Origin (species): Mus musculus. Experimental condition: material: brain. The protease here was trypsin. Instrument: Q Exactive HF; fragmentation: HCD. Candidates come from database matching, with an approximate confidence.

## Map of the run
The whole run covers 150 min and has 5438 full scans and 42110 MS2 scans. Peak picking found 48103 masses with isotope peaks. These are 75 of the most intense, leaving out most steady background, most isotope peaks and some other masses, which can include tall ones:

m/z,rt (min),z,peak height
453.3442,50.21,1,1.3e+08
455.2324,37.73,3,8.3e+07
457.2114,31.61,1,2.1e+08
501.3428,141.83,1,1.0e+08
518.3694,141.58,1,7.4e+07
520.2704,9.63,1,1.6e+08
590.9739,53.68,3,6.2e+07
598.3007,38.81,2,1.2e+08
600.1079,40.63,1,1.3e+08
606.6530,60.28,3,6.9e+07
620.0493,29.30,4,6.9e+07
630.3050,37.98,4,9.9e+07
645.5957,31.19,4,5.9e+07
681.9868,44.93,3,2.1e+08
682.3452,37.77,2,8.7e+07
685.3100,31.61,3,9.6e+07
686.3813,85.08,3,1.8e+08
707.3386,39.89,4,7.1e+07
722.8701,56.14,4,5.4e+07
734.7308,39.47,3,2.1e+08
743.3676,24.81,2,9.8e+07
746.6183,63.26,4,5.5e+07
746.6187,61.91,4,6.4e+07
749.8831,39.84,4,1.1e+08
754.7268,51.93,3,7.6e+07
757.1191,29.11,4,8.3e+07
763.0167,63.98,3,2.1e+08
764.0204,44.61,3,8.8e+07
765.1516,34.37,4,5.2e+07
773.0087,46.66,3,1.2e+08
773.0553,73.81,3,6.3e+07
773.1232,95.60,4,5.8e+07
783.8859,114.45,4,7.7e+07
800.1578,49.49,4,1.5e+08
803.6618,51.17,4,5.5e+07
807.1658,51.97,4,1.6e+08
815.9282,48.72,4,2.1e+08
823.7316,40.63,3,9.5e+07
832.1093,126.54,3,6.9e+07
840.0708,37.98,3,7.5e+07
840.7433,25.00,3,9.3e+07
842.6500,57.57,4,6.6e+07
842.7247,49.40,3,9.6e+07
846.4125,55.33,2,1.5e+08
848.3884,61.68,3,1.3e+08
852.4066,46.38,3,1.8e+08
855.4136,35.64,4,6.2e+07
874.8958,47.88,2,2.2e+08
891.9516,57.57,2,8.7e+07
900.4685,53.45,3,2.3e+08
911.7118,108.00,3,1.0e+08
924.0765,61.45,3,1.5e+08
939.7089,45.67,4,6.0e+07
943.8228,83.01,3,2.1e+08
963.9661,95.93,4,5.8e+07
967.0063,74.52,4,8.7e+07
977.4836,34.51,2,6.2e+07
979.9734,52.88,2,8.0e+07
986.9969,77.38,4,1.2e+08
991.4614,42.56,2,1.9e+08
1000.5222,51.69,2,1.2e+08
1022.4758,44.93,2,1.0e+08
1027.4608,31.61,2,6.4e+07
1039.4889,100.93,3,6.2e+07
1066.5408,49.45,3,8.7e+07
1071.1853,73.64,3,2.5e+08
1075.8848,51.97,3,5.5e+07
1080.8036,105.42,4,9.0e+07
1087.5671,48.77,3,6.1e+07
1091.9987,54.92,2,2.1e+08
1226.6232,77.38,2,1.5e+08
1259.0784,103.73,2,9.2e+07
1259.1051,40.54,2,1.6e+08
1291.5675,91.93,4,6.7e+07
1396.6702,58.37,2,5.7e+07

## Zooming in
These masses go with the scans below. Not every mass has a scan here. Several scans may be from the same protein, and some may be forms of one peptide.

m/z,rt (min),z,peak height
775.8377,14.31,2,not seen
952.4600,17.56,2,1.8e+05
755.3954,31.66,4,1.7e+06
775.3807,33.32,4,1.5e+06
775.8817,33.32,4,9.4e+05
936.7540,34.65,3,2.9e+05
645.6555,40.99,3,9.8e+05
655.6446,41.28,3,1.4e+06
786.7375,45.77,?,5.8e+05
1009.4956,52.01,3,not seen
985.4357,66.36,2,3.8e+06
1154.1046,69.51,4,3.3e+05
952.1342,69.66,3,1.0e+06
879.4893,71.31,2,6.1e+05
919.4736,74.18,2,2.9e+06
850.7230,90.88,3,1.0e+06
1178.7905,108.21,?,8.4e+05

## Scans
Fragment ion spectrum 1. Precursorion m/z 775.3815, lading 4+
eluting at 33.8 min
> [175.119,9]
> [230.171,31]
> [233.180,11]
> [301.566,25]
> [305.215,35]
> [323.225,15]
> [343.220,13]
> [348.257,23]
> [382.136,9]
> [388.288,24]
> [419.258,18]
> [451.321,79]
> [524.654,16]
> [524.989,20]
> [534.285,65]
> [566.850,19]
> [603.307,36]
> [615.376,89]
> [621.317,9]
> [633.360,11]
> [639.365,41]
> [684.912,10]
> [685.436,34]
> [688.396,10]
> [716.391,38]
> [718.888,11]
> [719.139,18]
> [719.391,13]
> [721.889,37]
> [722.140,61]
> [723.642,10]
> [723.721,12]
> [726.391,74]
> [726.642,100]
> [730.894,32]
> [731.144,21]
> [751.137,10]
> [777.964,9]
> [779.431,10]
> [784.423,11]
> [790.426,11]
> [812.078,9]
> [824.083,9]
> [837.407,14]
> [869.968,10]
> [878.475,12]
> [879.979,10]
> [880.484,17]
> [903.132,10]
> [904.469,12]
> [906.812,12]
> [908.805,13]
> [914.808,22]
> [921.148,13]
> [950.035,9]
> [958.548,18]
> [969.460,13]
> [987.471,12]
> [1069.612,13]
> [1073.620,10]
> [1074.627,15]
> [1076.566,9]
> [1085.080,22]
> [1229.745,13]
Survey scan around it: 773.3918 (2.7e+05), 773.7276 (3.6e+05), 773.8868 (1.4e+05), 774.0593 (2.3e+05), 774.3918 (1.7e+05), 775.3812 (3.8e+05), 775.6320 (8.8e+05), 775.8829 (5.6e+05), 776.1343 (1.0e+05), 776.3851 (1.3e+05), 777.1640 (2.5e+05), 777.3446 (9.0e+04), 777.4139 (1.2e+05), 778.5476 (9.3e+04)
Sequence: (tmtpro)-NDSLS(ph)S(ph)DQSESVRPPPPRPHK(tmtpro)
How sure: 25%
Runners-up: (tmtpro)-NDS(ph)LSS(ph)DQSESVRPPPPRPHK(tmtpro) (20%); (tmtpro)-NDS(ph)LS(ph)SDQSESVRPPPPRPHK(tmtpro) (15%); (tmtpro)-NDSLSS(ph)DQS(ph)ESVRPPPPRPHK(tmtpro) (5%)
Too few site-determining ions to place the modification firmly.
From: Regulating synaptic membrane exocytosis 2 (Rims2, D9HP81), if the peptide is right
Labelled peaks for the leading candidate:
m/z 305.215: tag ion
m/z 343.220: y3^2
m/z 419.258: b1
m/z 451.321: y1
m/z 524.654: y11^3
m/z 524.989: y11^3 M+1
m/z 534.285: b2
m/z 566.850: y7^2
m/z 603.307: b3-H2O
m/z 615.376: y8^2
m/z 621.317: b3
m/z 639.365: y14^3
m/z 684.912: y9-NH3^2
m/z 685.436: y3
m/z 716.391: b4-H2O
m/z 777.964: y11-NH3^2
m/z 950.035: y14-NH3^2
m/z 958.548: y14^2
m/z 1229.745: y8

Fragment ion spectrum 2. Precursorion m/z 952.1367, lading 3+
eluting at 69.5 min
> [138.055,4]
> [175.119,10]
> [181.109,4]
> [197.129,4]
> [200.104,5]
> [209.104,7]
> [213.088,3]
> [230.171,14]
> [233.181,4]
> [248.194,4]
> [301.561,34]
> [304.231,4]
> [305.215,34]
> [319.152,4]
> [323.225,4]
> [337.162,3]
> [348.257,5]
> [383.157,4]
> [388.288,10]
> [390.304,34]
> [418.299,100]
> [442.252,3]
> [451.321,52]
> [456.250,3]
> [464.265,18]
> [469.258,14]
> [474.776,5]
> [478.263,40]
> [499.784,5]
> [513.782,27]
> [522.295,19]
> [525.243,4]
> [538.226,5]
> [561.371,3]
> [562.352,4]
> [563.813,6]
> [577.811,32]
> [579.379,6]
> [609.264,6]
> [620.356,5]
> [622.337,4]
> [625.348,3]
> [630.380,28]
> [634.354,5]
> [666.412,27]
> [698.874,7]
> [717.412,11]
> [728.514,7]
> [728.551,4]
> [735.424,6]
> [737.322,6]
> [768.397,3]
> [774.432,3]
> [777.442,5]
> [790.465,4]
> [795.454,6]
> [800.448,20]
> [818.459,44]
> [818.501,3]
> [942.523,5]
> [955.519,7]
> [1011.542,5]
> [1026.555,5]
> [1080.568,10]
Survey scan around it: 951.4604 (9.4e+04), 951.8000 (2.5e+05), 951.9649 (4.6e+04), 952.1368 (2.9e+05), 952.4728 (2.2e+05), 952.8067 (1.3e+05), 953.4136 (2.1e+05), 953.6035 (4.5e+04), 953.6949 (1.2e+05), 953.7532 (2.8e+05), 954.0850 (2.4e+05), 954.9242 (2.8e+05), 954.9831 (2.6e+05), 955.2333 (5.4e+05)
Sequence: (tmtpro)-IPDSTHAQLESSSSS(ph)FESQK(tmtpro) picked at isotope +1
How sure: 50%
Runners-up: (tmtpro)-IPDSTHAQLESSSS(ph)SFESQK(tmtpro) picked at isotope +1 (15%); (tmtpro)-IPDSTHAQLESSS(ph)SSFESQK(tmtpro) picked at isotope +1 (15%); (tmtpro)-IPDSTHAQLES(ph)SSSSFESQK(tmtpro) picked at isotope +1 (10%)
Too few site-determining ions to place the modification firmly.
From: Regulating synaptic membrane exocytosis 2 (Rims2, D9HP81)
Labelled peaks for the leading candidate:
m/z 181.109: int. HA-CO
m/z 200.104: int. AQ
m/z 209.104: int. HA
m/z 213.088: int. PD
m/z 305.215: tag ion
m/z 337.162: int. HAQ
m/z 390.304: a1
m/z 418.299: b1
m/z 451.321: y1
m/z 469.258: b6-H2O^2
m/z 478.263: b6^2
m/z 513.782: b7^2
m/z 538.226: int. PDSTH
m/z 561.371: y2-H2O
m/z 562.352: y2-NH3
m/z 577.811: b8^2
m/z 579.379: y2
m/z 609.264: int. PDSTHA
m/z 625.348: b9-H2O^2
m/z 630.380: b3
m/z 634.354: b9^2
m/z 666.412: y3
m/z 698.874: b10^2
m/z 717.412: b4
m/z 777.442: y4-H2O
m/z 790.465: a5
m/z 795.454: y4
m/z 800.448: b5-H2O
m/z 818.459: b5
m/z 942.523: y5
m/z 955.519: b6
m/z 1011.542: y6-H3PO4
m/z 1026.555: b7

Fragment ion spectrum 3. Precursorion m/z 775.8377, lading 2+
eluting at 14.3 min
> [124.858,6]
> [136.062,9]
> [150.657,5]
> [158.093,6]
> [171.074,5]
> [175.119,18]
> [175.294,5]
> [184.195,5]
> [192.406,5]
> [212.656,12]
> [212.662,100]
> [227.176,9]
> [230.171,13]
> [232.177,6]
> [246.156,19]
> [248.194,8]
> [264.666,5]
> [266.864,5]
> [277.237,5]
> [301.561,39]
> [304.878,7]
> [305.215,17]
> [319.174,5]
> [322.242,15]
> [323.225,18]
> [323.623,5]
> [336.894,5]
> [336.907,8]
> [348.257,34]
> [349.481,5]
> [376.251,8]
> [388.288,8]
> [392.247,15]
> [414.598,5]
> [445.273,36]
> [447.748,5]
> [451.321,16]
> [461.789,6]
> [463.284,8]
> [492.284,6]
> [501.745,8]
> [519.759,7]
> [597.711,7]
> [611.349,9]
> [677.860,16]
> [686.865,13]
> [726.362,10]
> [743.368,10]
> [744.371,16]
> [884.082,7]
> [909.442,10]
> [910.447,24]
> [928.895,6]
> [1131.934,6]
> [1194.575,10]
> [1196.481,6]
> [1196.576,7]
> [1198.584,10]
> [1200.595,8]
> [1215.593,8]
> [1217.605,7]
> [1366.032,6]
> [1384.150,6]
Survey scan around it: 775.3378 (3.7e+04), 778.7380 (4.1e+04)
Sequence: unknown

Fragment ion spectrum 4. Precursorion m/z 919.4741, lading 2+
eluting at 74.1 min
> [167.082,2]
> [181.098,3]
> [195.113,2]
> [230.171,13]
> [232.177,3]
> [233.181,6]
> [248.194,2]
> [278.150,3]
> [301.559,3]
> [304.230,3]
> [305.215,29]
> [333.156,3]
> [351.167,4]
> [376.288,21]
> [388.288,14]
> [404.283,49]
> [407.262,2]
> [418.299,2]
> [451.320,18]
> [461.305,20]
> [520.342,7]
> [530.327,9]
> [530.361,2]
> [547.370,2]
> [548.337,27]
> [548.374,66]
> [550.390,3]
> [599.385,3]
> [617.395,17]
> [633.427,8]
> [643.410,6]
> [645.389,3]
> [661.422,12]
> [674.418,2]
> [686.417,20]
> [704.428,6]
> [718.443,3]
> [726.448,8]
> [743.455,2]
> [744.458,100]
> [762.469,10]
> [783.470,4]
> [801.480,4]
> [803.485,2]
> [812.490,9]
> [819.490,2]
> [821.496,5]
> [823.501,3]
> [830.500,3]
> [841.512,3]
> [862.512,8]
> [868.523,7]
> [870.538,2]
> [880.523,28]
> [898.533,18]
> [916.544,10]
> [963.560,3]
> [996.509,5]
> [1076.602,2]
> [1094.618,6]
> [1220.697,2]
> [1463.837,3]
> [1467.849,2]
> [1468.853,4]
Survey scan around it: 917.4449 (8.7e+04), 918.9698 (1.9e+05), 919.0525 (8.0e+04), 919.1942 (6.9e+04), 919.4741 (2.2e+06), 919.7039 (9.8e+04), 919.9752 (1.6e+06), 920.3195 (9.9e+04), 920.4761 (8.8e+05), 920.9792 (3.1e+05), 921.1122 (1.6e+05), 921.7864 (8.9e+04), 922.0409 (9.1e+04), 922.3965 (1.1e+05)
Sequence: (tmtpro)-VGSLT(ph)PPSS(ph)PK(tmtpro)
How sure: 98%
From: AP2-associated protein kinase 1 (Aak1, Q3UHJ0)
Labelled peaks:
m/z 195.113: int. PP
m/z 305.215: tag ion
m/z 376.288: a1
m/z 404.283: b1
m/z 451.320: y1
m/z 461.305: b2
m/z 520.342: a3
m/z 530.327: b3-H2O
m/z 530.361: y2-H2O
m/z 548.337: b3
m/z 548.374: y2
m/z 617.395: y3-H3PO4
m/z 633.427: a4
m/z 643.410: b4-H2O
m/z 661.422: b4
m/z 704.428: y4-H3PO4
m/z 744.458: b5-H3PO4
m/z 801.480: y5-H3PO4
m/z 841.512: b6-H3PO4
m/z 898.533: y6-H3PO4
m/z 996.509: y6

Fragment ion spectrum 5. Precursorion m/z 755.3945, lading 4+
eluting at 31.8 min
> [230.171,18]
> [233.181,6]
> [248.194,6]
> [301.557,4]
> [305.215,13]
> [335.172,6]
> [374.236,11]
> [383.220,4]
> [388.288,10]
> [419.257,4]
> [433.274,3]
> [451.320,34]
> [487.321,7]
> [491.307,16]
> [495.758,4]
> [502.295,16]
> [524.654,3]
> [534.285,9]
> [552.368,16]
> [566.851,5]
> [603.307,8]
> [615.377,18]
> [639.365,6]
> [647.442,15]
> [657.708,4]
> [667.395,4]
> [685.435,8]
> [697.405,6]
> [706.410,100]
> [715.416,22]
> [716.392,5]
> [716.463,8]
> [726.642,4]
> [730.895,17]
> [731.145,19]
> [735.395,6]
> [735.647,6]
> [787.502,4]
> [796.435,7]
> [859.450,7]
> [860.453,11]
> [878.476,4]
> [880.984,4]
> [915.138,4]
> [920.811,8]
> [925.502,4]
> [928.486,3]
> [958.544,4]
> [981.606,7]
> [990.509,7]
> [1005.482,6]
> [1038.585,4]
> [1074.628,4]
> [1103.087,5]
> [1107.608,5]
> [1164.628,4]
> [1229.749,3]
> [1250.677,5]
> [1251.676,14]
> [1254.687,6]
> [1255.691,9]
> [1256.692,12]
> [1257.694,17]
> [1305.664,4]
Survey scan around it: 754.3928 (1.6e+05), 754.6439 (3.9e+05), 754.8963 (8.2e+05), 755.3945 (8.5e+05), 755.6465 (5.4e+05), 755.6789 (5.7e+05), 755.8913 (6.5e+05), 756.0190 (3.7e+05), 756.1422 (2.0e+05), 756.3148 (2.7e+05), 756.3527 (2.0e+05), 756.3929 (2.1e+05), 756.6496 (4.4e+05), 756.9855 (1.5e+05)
Sequence: (tmtpro)-NDS(ph)LSSDQSESVRPPPPRPHK(tmtpro)
How sure: 85%
From: Regulating synaptic membrane exocytosis 2 (Rims2, D9HP81)
Labelled peaks:
m/z 305.215: tag ion
m/z 419.257: b1
m/z 451.320: y1
m/z 524.654: y11^3
m/z 534.285: b2
m/z 566.851: y7^2
m/z 603.307: b3-H3PO4
m/z 615.377: y8^2
m/z 639.365: y14^3
m/z 685.435: y3
m/z 716.392: b4-H3PO4
m/z 730.895: p-H3PO4^4
m/z 731.145: p-H3PO4^4 M+1
m/z 958.544: y14^2
m/z 1005.482: b7-H3PO4
m/z 1103.087: y17^2
m/z 1229.749: y8

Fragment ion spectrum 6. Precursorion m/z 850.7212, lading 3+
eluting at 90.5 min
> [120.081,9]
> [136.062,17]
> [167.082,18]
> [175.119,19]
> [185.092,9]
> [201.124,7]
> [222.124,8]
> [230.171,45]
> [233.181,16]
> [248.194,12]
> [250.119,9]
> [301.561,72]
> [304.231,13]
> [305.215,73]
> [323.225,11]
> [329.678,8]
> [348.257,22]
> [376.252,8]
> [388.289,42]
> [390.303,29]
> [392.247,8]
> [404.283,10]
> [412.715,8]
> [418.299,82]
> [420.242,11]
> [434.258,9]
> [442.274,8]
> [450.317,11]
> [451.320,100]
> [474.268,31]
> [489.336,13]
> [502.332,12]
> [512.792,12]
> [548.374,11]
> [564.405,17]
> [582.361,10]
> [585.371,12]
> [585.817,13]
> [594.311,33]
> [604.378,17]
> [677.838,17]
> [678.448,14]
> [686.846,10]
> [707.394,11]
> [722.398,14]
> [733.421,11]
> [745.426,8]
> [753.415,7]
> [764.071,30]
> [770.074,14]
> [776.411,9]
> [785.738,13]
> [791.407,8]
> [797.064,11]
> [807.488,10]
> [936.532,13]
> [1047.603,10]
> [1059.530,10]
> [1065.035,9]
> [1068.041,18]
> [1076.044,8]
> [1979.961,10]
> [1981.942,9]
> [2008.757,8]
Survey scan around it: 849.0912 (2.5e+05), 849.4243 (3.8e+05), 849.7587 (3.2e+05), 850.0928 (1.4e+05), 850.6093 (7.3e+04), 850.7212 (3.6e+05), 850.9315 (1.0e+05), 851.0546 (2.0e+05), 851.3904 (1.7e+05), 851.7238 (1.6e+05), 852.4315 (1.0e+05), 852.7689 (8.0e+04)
Sequence: (tmtpro)-LWES(ph)M(ox)ERS(ph)DEENLK(tmtpro)
How sure: 99%
From: Pleckstrin homology-like domain family B member 1 (Phldb1, Q6PDH0)
Labelled peaks:
m/z 305.215: tag ion
m/z 390.303: a1
m/z 418.299: b1
m/z 451.320: y1
m/z 564.405: y2
m/z 604.378: b2
m/z 678.448: y3
m/z 733.421: b3
m/z 807.488: y4
m/z 936.532: y5

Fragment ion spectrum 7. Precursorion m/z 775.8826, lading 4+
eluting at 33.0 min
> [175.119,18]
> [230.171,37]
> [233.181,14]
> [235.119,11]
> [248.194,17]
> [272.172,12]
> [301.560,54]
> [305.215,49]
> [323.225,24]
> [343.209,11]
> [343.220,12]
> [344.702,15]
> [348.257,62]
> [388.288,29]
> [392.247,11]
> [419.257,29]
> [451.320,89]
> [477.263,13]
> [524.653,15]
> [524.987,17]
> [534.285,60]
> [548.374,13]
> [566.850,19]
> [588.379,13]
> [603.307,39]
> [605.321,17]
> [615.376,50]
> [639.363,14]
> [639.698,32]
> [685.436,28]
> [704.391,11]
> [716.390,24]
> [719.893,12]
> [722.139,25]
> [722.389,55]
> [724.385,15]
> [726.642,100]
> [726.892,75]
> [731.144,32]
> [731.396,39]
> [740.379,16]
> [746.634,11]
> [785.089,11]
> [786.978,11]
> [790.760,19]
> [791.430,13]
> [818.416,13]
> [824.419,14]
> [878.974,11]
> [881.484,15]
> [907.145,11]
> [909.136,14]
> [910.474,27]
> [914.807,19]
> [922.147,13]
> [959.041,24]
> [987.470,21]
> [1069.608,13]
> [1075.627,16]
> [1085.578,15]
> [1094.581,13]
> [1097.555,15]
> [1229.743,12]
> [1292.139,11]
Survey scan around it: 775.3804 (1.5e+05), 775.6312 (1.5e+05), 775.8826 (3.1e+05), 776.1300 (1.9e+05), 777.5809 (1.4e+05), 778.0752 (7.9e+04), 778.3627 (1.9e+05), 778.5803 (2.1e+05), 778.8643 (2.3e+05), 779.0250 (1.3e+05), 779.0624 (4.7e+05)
Sequence: (tmtpro)-NDS(ph)LSS(ph)DQSESVRPPPPRPHK(tmtpro) picked at isotope +2
How sure: 25%
Runners-up: (tmtpro)-NDS(ph)LSSDQS(ph)ESVRPPPPRPHK(tmtpro) picked at isotope +2 (20%); (tmtpro)-NDS(ph)LSSDQSES(ph)VRPPPPRPHK(tmtpro) picked at isotope +2 (20%); (tmtpro)-NDS(ph)LS(ph)SDQSESVRPPPPRPHK(tmtpro) picked at isotope +2 (20%)
Too few site-determining ions to place the modification firmly.
From: Regulating synaptic membrane exocytosis 2 (Rims2, D9HP81)
Labelled peaks for the leading candidate:
m/z 305.215: tag ion
m/z 343.209: int. SVR
m/z 343.220: y3^2
m/z 419.257: b1
m/z 451.320: y1
m/z 524.653: y11^3
m/z 524.987: y11^3 M+1
m/z 534.285: b2
m/z 566.850: y7^2
m/z 588.379: y2
m/z 603.307: b3-H3PO4
m/z 615.376: y8^2
m/z 639.363: y14^3
m/z 639.698: y14^3 M+1
m/z 685.436: y3
m/z 716.390: b4-H3PO4
m/z 1229.743: y8

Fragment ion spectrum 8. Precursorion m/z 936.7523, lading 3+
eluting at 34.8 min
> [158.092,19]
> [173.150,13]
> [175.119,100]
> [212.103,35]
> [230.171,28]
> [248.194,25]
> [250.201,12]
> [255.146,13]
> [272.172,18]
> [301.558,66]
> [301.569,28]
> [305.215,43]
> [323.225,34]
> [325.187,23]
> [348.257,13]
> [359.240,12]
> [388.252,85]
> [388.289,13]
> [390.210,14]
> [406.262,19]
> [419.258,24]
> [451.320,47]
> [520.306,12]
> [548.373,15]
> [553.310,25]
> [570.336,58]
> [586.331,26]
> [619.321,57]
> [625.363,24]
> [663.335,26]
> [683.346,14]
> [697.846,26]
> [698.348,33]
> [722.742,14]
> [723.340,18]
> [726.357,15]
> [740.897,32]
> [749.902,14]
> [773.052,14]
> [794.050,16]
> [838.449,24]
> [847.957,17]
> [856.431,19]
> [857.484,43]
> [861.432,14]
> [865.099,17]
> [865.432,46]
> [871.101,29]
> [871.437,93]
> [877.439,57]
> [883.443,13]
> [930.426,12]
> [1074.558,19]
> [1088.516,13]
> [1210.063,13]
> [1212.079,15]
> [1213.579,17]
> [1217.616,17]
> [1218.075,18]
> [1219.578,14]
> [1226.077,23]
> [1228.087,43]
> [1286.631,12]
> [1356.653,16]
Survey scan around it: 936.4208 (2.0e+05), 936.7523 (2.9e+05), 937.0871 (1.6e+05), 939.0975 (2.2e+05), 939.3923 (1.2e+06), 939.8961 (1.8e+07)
Sequence: (tmtpro)-NTQGGHSRNS(ph)S(ph)GSSESSLPNLAR picked at isotope +1
How sure: 45%
Runners-up: (tmtpro)-NTQGGHS(ph)RNSS(ph)GSSESSLPNLAR picked at isotope +1 (25%)
Too few site-determining ions to place the modification firmly.
From: AP2-associated protein kinase 1 (Aak1, Q3UHJ0), if the peptide is right
Labelled peaks for the leading candidate:
m/z 158.092: y1-NH3
m/z 175.119: y1
m/z 305.215: tag ion
m/z 325.187: int. LPN
m/z 359.240: y3
m/z 419.258: b1
m/z 520.306: b2
m/z 553.310: y5-NH3
m/z 570.336: y5
m/z 663.335: b10-H3PO4^2
m/z 857.484: y8
m/z 1217.616: y12
m/z 1286.631: y13-H3PO4

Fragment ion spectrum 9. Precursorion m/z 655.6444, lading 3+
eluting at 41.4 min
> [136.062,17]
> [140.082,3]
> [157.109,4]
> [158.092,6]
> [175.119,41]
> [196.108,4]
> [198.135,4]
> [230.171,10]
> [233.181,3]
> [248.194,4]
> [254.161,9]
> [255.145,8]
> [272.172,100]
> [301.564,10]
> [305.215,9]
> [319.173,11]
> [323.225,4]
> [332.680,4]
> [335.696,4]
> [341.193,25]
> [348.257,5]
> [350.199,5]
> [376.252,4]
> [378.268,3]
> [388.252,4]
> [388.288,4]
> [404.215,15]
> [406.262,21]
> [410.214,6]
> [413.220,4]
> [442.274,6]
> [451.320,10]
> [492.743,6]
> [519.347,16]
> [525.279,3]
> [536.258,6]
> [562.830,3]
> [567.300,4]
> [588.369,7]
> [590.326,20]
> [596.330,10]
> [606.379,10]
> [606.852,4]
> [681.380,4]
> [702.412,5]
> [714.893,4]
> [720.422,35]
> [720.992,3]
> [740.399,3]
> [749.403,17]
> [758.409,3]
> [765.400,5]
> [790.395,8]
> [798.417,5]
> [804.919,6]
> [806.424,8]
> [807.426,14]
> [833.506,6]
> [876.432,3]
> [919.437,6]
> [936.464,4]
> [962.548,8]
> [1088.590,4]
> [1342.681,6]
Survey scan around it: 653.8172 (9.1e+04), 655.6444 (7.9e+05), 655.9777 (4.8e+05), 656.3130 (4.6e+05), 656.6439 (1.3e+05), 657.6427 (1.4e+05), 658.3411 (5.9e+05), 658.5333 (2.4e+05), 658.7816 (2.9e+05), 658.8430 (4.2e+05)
Sequence: (tmtpro)-TISNLEGS(ph)PSRS(ph)PR
How sure: 90%
Runners-up: (tmtpro)-TISNLEGS(ph)PS(ph)RSPR (5%)
Too few site-determining ions to place the modification firmly.
From: ERC protein 2 (Erc2, Q6PH08)
Labelled peaks for the leading candidate:
m/z 157.109: y1-H2O
m/z 158.092: y1-NH3
m/z 175.119: y1
m/z 254.161: y2-H2O
m/z 255.145: y2-NH3
m/z 272.172: y2
m/z 305.215: tag ion
m/z 341.193: y3-H3PO4
m/z 378.268: a1
m/z 406.262: b1
m/z 519.347: b2
m/z 588.369: b3-H2O
m/z 606.379: b3
m/z 681.380: y6-H3PO4
m/z 702.412: b4-H2O
m/z 714.893: b11-H3PO4^2
m/z 720.422: b4
m/z 833.506: b5
m/z 962.548: b6
m/z 1088.590: b8-H3PO4

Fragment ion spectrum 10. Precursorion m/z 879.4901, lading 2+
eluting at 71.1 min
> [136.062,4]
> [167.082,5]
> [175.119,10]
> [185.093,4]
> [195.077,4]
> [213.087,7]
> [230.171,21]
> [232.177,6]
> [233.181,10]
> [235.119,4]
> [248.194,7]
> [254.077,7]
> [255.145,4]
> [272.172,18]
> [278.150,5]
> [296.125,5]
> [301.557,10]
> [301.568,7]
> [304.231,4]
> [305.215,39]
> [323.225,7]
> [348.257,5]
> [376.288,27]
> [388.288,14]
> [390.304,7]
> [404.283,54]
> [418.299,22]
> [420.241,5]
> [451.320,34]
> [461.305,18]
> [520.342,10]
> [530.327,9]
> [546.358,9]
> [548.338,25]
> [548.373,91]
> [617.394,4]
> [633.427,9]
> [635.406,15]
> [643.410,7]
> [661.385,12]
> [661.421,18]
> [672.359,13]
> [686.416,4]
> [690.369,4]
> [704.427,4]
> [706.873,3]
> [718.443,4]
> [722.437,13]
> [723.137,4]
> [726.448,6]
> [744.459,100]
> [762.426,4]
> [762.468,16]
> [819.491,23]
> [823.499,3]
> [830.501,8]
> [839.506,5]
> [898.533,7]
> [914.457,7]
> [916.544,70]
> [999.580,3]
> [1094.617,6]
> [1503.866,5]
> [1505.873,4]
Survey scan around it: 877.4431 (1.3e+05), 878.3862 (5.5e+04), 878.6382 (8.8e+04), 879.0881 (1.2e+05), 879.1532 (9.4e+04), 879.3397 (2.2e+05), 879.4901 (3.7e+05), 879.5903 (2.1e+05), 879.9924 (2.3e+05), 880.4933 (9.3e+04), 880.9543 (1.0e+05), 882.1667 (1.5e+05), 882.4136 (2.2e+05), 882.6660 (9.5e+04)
Relative to scan 4, this peptide measures about 79.97 Da lighter. Shared peaks include that scan's b1, b2, b3, b4, y1 and y2. Moved by the same mass: that scan's y6 to 916.544.
Sequence: (tmtpro)-VGSLT(ph)PPSSPK(tmtpro)
How sure: 99%
From: AP2-associated protein kinase 1 (Aak1, Q3UHJ0)
Labelled peaks:
m/z 167.082: int. PS-H2O
m/z 185.093: int. PS
m/z 305.215: tag ion
m/z 376.288: a1
m/z 404.283: b1
m/z 451.320: y1
m/z 461.305: b2
m/z 520.342: a3
m/z 530.327: b3-H2O
m/z 548.338: b3
m/z 548.373: y2
m/z 617.394: y3-H2O
m/z 633.427: a4
m/z 635.406: y3
m/z 643.410: b4-H2O
m/z 661.421: b4
m/z 704.427: y4-H2O
m/z 722.437: y4
m/z 744.459: b5-H3PO4
m/z 819.491: y5
m/z 830.501: p-H3PO4^2
m/z 898.533: y6-H2O
m/z 916.544: y6
m/z 999.580: y7-H3PO4

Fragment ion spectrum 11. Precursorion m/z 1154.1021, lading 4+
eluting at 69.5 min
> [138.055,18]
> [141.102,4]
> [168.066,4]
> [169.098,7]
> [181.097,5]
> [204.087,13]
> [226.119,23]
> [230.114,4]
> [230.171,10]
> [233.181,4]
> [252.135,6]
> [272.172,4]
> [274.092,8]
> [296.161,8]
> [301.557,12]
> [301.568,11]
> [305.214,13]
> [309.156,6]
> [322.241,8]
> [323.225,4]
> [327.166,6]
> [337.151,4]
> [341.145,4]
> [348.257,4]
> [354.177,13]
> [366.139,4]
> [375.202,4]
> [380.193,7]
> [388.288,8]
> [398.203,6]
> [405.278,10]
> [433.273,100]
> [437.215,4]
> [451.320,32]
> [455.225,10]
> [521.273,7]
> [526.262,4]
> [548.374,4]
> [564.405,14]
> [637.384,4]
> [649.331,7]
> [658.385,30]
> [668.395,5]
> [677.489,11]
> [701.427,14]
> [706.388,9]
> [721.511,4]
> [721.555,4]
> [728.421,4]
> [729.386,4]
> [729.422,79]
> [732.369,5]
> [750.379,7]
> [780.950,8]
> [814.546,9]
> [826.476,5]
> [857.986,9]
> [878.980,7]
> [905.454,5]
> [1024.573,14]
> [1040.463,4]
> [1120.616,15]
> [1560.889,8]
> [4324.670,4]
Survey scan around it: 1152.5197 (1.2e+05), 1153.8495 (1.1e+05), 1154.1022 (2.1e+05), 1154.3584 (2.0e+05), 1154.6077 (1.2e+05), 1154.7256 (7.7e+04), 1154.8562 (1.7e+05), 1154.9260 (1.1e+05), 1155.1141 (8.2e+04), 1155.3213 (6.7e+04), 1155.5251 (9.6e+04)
Sequence: (tmtpro)-QPQAPPTPQQTPATQTQGLPTQAQAT(ph)PQHQQQHLLK(tmtpro) picked at isotope +1
How sure: 85%
From: AP2-associated protein kinase 1 (Aak1, Q3UHJ0)
Labelled peaks:
m/z 141.102: int. AP-CO
m/z 169.098: int. AP
m/z 226.119: int. PQ
m/z 230.114: int. QT
m/z 296.161: int. PPT
m/z 305.214: tag ion
m/z 309.156: int. TPQ-H2O
m/z 327.166: int. TPQ
m/z 354.177: int. PQQ
m/z 398.203: int. QTPA
m/z 405.278: a1
m/z 433.273: b1
m/z 451.320: y1
m/z 455.225: int. TPQQ
m/z 521.273: int. PPTPQ
m/z 526.262: int. PTQAQ
m/z 564.405: y2
m/z 649.331: int. PPTPQQ
m/z 658.385: b3
m/z 668.395: y8^2
m/z 677.489: y3
m/z 701.427: a4
m/z 729.422: b4
m/z 780.950: y10^2
m/z 814.546: y4
m/z 826.476: b5
m/z 857.986: y12-H3PO4^2
m/z 1024.573: b7
m/z 1120.616: y17-H3PO4^2
m/z 1560.889: y10

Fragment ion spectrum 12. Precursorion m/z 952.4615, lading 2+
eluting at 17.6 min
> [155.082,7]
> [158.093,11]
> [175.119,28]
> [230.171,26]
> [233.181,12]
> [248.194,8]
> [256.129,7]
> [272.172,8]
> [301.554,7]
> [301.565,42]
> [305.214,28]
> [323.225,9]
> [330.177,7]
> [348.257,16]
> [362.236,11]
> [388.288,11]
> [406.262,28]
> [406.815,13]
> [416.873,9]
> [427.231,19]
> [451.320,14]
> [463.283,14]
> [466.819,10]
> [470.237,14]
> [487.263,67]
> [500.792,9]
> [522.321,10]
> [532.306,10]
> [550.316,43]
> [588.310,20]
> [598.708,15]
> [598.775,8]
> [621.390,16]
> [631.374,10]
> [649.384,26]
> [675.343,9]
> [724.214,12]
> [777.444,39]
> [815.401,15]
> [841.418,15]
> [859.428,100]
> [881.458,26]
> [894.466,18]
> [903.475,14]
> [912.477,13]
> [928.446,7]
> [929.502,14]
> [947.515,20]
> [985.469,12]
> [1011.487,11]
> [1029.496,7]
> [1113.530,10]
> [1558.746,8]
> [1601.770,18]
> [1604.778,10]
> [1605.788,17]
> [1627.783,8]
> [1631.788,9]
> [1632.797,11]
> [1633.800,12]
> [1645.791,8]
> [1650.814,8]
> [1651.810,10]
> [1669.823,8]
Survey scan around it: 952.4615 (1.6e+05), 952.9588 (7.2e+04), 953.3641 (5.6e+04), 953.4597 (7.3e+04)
Sequence: (tmtpro)-TGSVQTS(ph)PSSTPGTGR
How sure: 98%
From: Regulating synaptic membrane exocytosis 2 (Rims2, D9HP81)
Labelled peaks:
m/z 155.082: int. PG
m/z 158.093: y1-NH3
m/z 175.119: y1
m/z 256.129: int. TPG
m/z 305.214: tag ion
m/z 406.262: b1
m/z 463.283: b2
m/z 470.237: y5-NH3
m/z 487.263: y5
m/z 522.321: a3
m/z 532.306: b3-H2O
m/z 550.316: b3
m/z 588.310: y6
m/z 621.390: a4
m/z 631.374: b4-H2O
m/z 649.384: b4
m/z 675.343: y7
m/z 777.444: b5
m/z 841.418: y9-H2O
m/z 859.428: y9
m/z 903.475: p-H3PO4^2
m/z 928.446: y10-H3PO4
m/z 947.515: b7-H3PO4
m/z 1029.496: y11-H3PO4

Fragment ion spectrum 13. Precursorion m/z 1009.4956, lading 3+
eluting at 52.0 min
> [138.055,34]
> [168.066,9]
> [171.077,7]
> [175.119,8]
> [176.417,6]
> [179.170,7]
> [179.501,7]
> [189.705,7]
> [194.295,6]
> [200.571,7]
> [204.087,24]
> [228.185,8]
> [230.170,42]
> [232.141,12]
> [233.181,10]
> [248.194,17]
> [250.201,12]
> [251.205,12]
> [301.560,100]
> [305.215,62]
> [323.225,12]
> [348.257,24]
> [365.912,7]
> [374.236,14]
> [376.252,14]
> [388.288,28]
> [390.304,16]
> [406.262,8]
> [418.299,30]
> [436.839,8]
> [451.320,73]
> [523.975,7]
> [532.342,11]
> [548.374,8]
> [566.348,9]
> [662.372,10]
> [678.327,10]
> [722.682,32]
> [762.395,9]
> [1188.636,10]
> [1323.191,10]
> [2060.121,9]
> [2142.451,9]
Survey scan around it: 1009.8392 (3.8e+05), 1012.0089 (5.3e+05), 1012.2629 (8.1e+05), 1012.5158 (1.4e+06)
Sequence: no reliable match

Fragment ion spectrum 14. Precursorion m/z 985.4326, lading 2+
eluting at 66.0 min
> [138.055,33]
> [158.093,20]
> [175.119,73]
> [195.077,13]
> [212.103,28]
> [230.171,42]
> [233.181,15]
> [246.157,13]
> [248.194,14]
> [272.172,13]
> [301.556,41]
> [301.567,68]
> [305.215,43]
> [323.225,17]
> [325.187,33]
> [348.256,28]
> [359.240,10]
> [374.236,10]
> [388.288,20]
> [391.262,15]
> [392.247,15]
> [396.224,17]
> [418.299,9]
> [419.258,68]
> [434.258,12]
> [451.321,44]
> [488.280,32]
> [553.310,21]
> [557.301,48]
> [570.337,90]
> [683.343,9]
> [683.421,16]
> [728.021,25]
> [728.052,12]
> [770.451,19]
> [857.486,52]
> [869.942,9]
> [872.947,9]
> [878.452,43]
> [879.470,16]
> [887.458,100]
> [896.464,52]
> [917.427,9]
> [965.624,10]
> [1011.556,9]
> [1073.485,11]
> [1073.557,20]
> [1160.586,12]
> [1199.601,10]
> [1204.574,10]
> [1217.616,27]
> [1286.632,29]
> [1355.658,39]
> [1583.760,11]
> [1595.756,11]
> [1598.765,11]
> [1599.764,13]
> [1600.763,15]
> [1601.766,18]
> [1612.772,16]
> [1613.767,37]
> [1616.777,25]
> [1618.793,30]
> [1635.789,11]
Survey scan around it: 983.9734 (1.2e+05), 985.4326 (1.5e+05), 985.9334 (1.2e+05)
Sequence: (tmtpro)-NS(ph)S(ph)GSSESSLPNLAR
How sure: 95%
From: AP2-associated protein kinase 1 (Aak1, Q3UHJ0)
Labelled peaks:
m/z 158.093: y1-NH3
m/z 175.119: y1
m/z 246.157: y2
m/z 305.215: tag ion
m/z 325.187: int. LPN
m/z 359.240: y3
m/z 391.262: a1
m/z 396.224: int. PNLA
m/z 419.258: b1
m/z 488.280: b2-H3PO4
m/z 553.310: y5-NH3
m/z 570.337: y5
m/z 683.421: y6
m/z 770.451: y7
m/z 857.486: y8
m/z 1073.557: y10
m/z 1160.586: y11
m/z 1199.601: y12-H2O
m/z 1217.616: y12
m/z 1286.632: y13-H3PO4

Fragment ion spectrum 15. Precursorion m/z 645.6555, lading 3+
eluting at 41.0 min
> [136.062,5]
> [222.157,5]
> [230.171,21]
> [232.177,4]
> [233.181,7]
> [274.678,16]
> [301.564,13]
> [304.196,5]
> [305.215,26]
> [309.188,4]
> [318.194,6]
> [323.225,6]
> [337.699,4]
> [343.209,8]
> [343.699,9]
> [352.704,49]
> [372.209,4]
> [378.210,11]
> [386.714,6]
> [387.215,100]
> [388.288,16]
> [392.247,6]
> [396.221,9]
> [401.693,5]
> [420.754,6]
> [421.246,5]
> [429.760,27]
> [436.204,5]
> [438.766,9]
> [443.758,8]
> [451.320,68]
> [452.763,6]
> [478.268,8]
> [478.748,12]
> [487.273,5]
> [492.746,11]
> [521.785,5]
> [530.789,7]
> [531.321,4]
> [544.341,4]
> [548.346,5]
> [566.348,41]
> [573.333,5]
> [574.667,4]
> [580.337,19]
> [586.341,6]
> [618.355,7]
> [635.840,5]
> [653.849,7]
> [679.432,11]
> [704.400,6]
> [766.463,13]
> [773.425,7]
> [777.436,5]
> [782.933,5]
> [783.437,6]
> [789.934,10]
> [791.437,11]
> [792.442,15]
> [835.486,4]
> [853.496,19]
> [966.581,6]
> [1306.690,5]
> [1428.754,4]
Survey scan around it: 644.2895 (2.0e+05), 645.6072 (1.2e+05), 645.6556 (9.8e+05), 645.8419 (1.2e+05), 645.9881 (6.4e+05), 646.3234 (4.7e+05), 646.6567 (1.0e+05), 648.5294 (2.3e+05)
Sequence: no peptide assigned

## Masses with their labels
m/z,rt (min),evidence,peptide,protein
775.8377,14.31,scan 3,no label,-
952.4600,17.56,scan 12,(tmtpro)-TGSVQTS(ph)PSSTPGTGR,Rims2
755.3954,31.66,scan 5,(tmtpro)-NDS(ph)LSSDQSESVRPPPPRPHK(tmtpro),Rims2
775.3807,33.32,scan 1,(tmtpro)-NDSLS(ph)S(ph)DQSESVRPPPPRPHK(tmtpro) (only a guess),"Rims2, if the peptide is right"
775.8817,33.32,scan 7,(tmtpro)-NDS(ph)LSS(ph)DQSESVRPPPPRPHK(tmtpro) picked at isotope +2 (site uncertain),Rims2
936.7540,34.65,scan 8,(tmtpro)-NTQGGHSRNS(ph)S(ph)GSSESSLPNLAR picked at isotope +1 (only a guess),"Aak1, if the peptide is right"
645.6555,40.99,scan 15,no label,-
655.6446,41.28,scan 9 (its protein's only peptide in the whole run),(tmtpro)-TISNLEGS(ph)PSRS(ph)PR (site uncertain),Erc2 (rests on one peptide)
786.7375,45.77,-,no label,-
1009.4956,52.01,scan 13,no label,-
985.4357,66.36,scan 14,(tmtpro)-NS(ph)S(ph)GSSESSLPNLAR,Aak1
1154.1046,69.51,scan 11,(tmtpro)-QPQAPPTPQQTPATQTQGLPTQAQAT(ph)PQHQQQHLLK(tmtpro) picked at isotope +1,Aak1
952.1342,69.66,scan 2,(tmtpro)-IPDSTHAQLESSSSS(ph)FESQK(tmtpro) picked at isotope +1 (site uncertain),Rims2
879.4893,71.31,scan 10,(tmtpro)-VGSLT(ph)PPSSPK(tmtpro),Aak1
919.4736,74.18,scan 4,(tmtpro)-VGSLT(ph)PPSS(ph)PK(tmtpro),Aak1
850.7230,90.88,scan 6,(tmtpro)-LWES(ph)M(ox)ERS(ph)DEENLK(tmtpro),Phldb1
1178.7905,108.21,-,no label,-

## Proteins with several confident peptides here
- Scans 2, 5, 7 and 12: 3 peptides of Regulating synaptic membrane exocytosis 2 (Rims2, D9HP81). These scans cover residues 480-500, 731-750 and 1131-1146 of its 1572 residues. Scan 1 may belong here too.
- Scans 4, 10, 11 and 14: 3 peptides of AP2-associated protein kinase 1 (Aak1, Q3UHJ0). These scans cover residues 435-470, 614-624 and 934-948 of its 959 residues. Scan 8 may belong here too.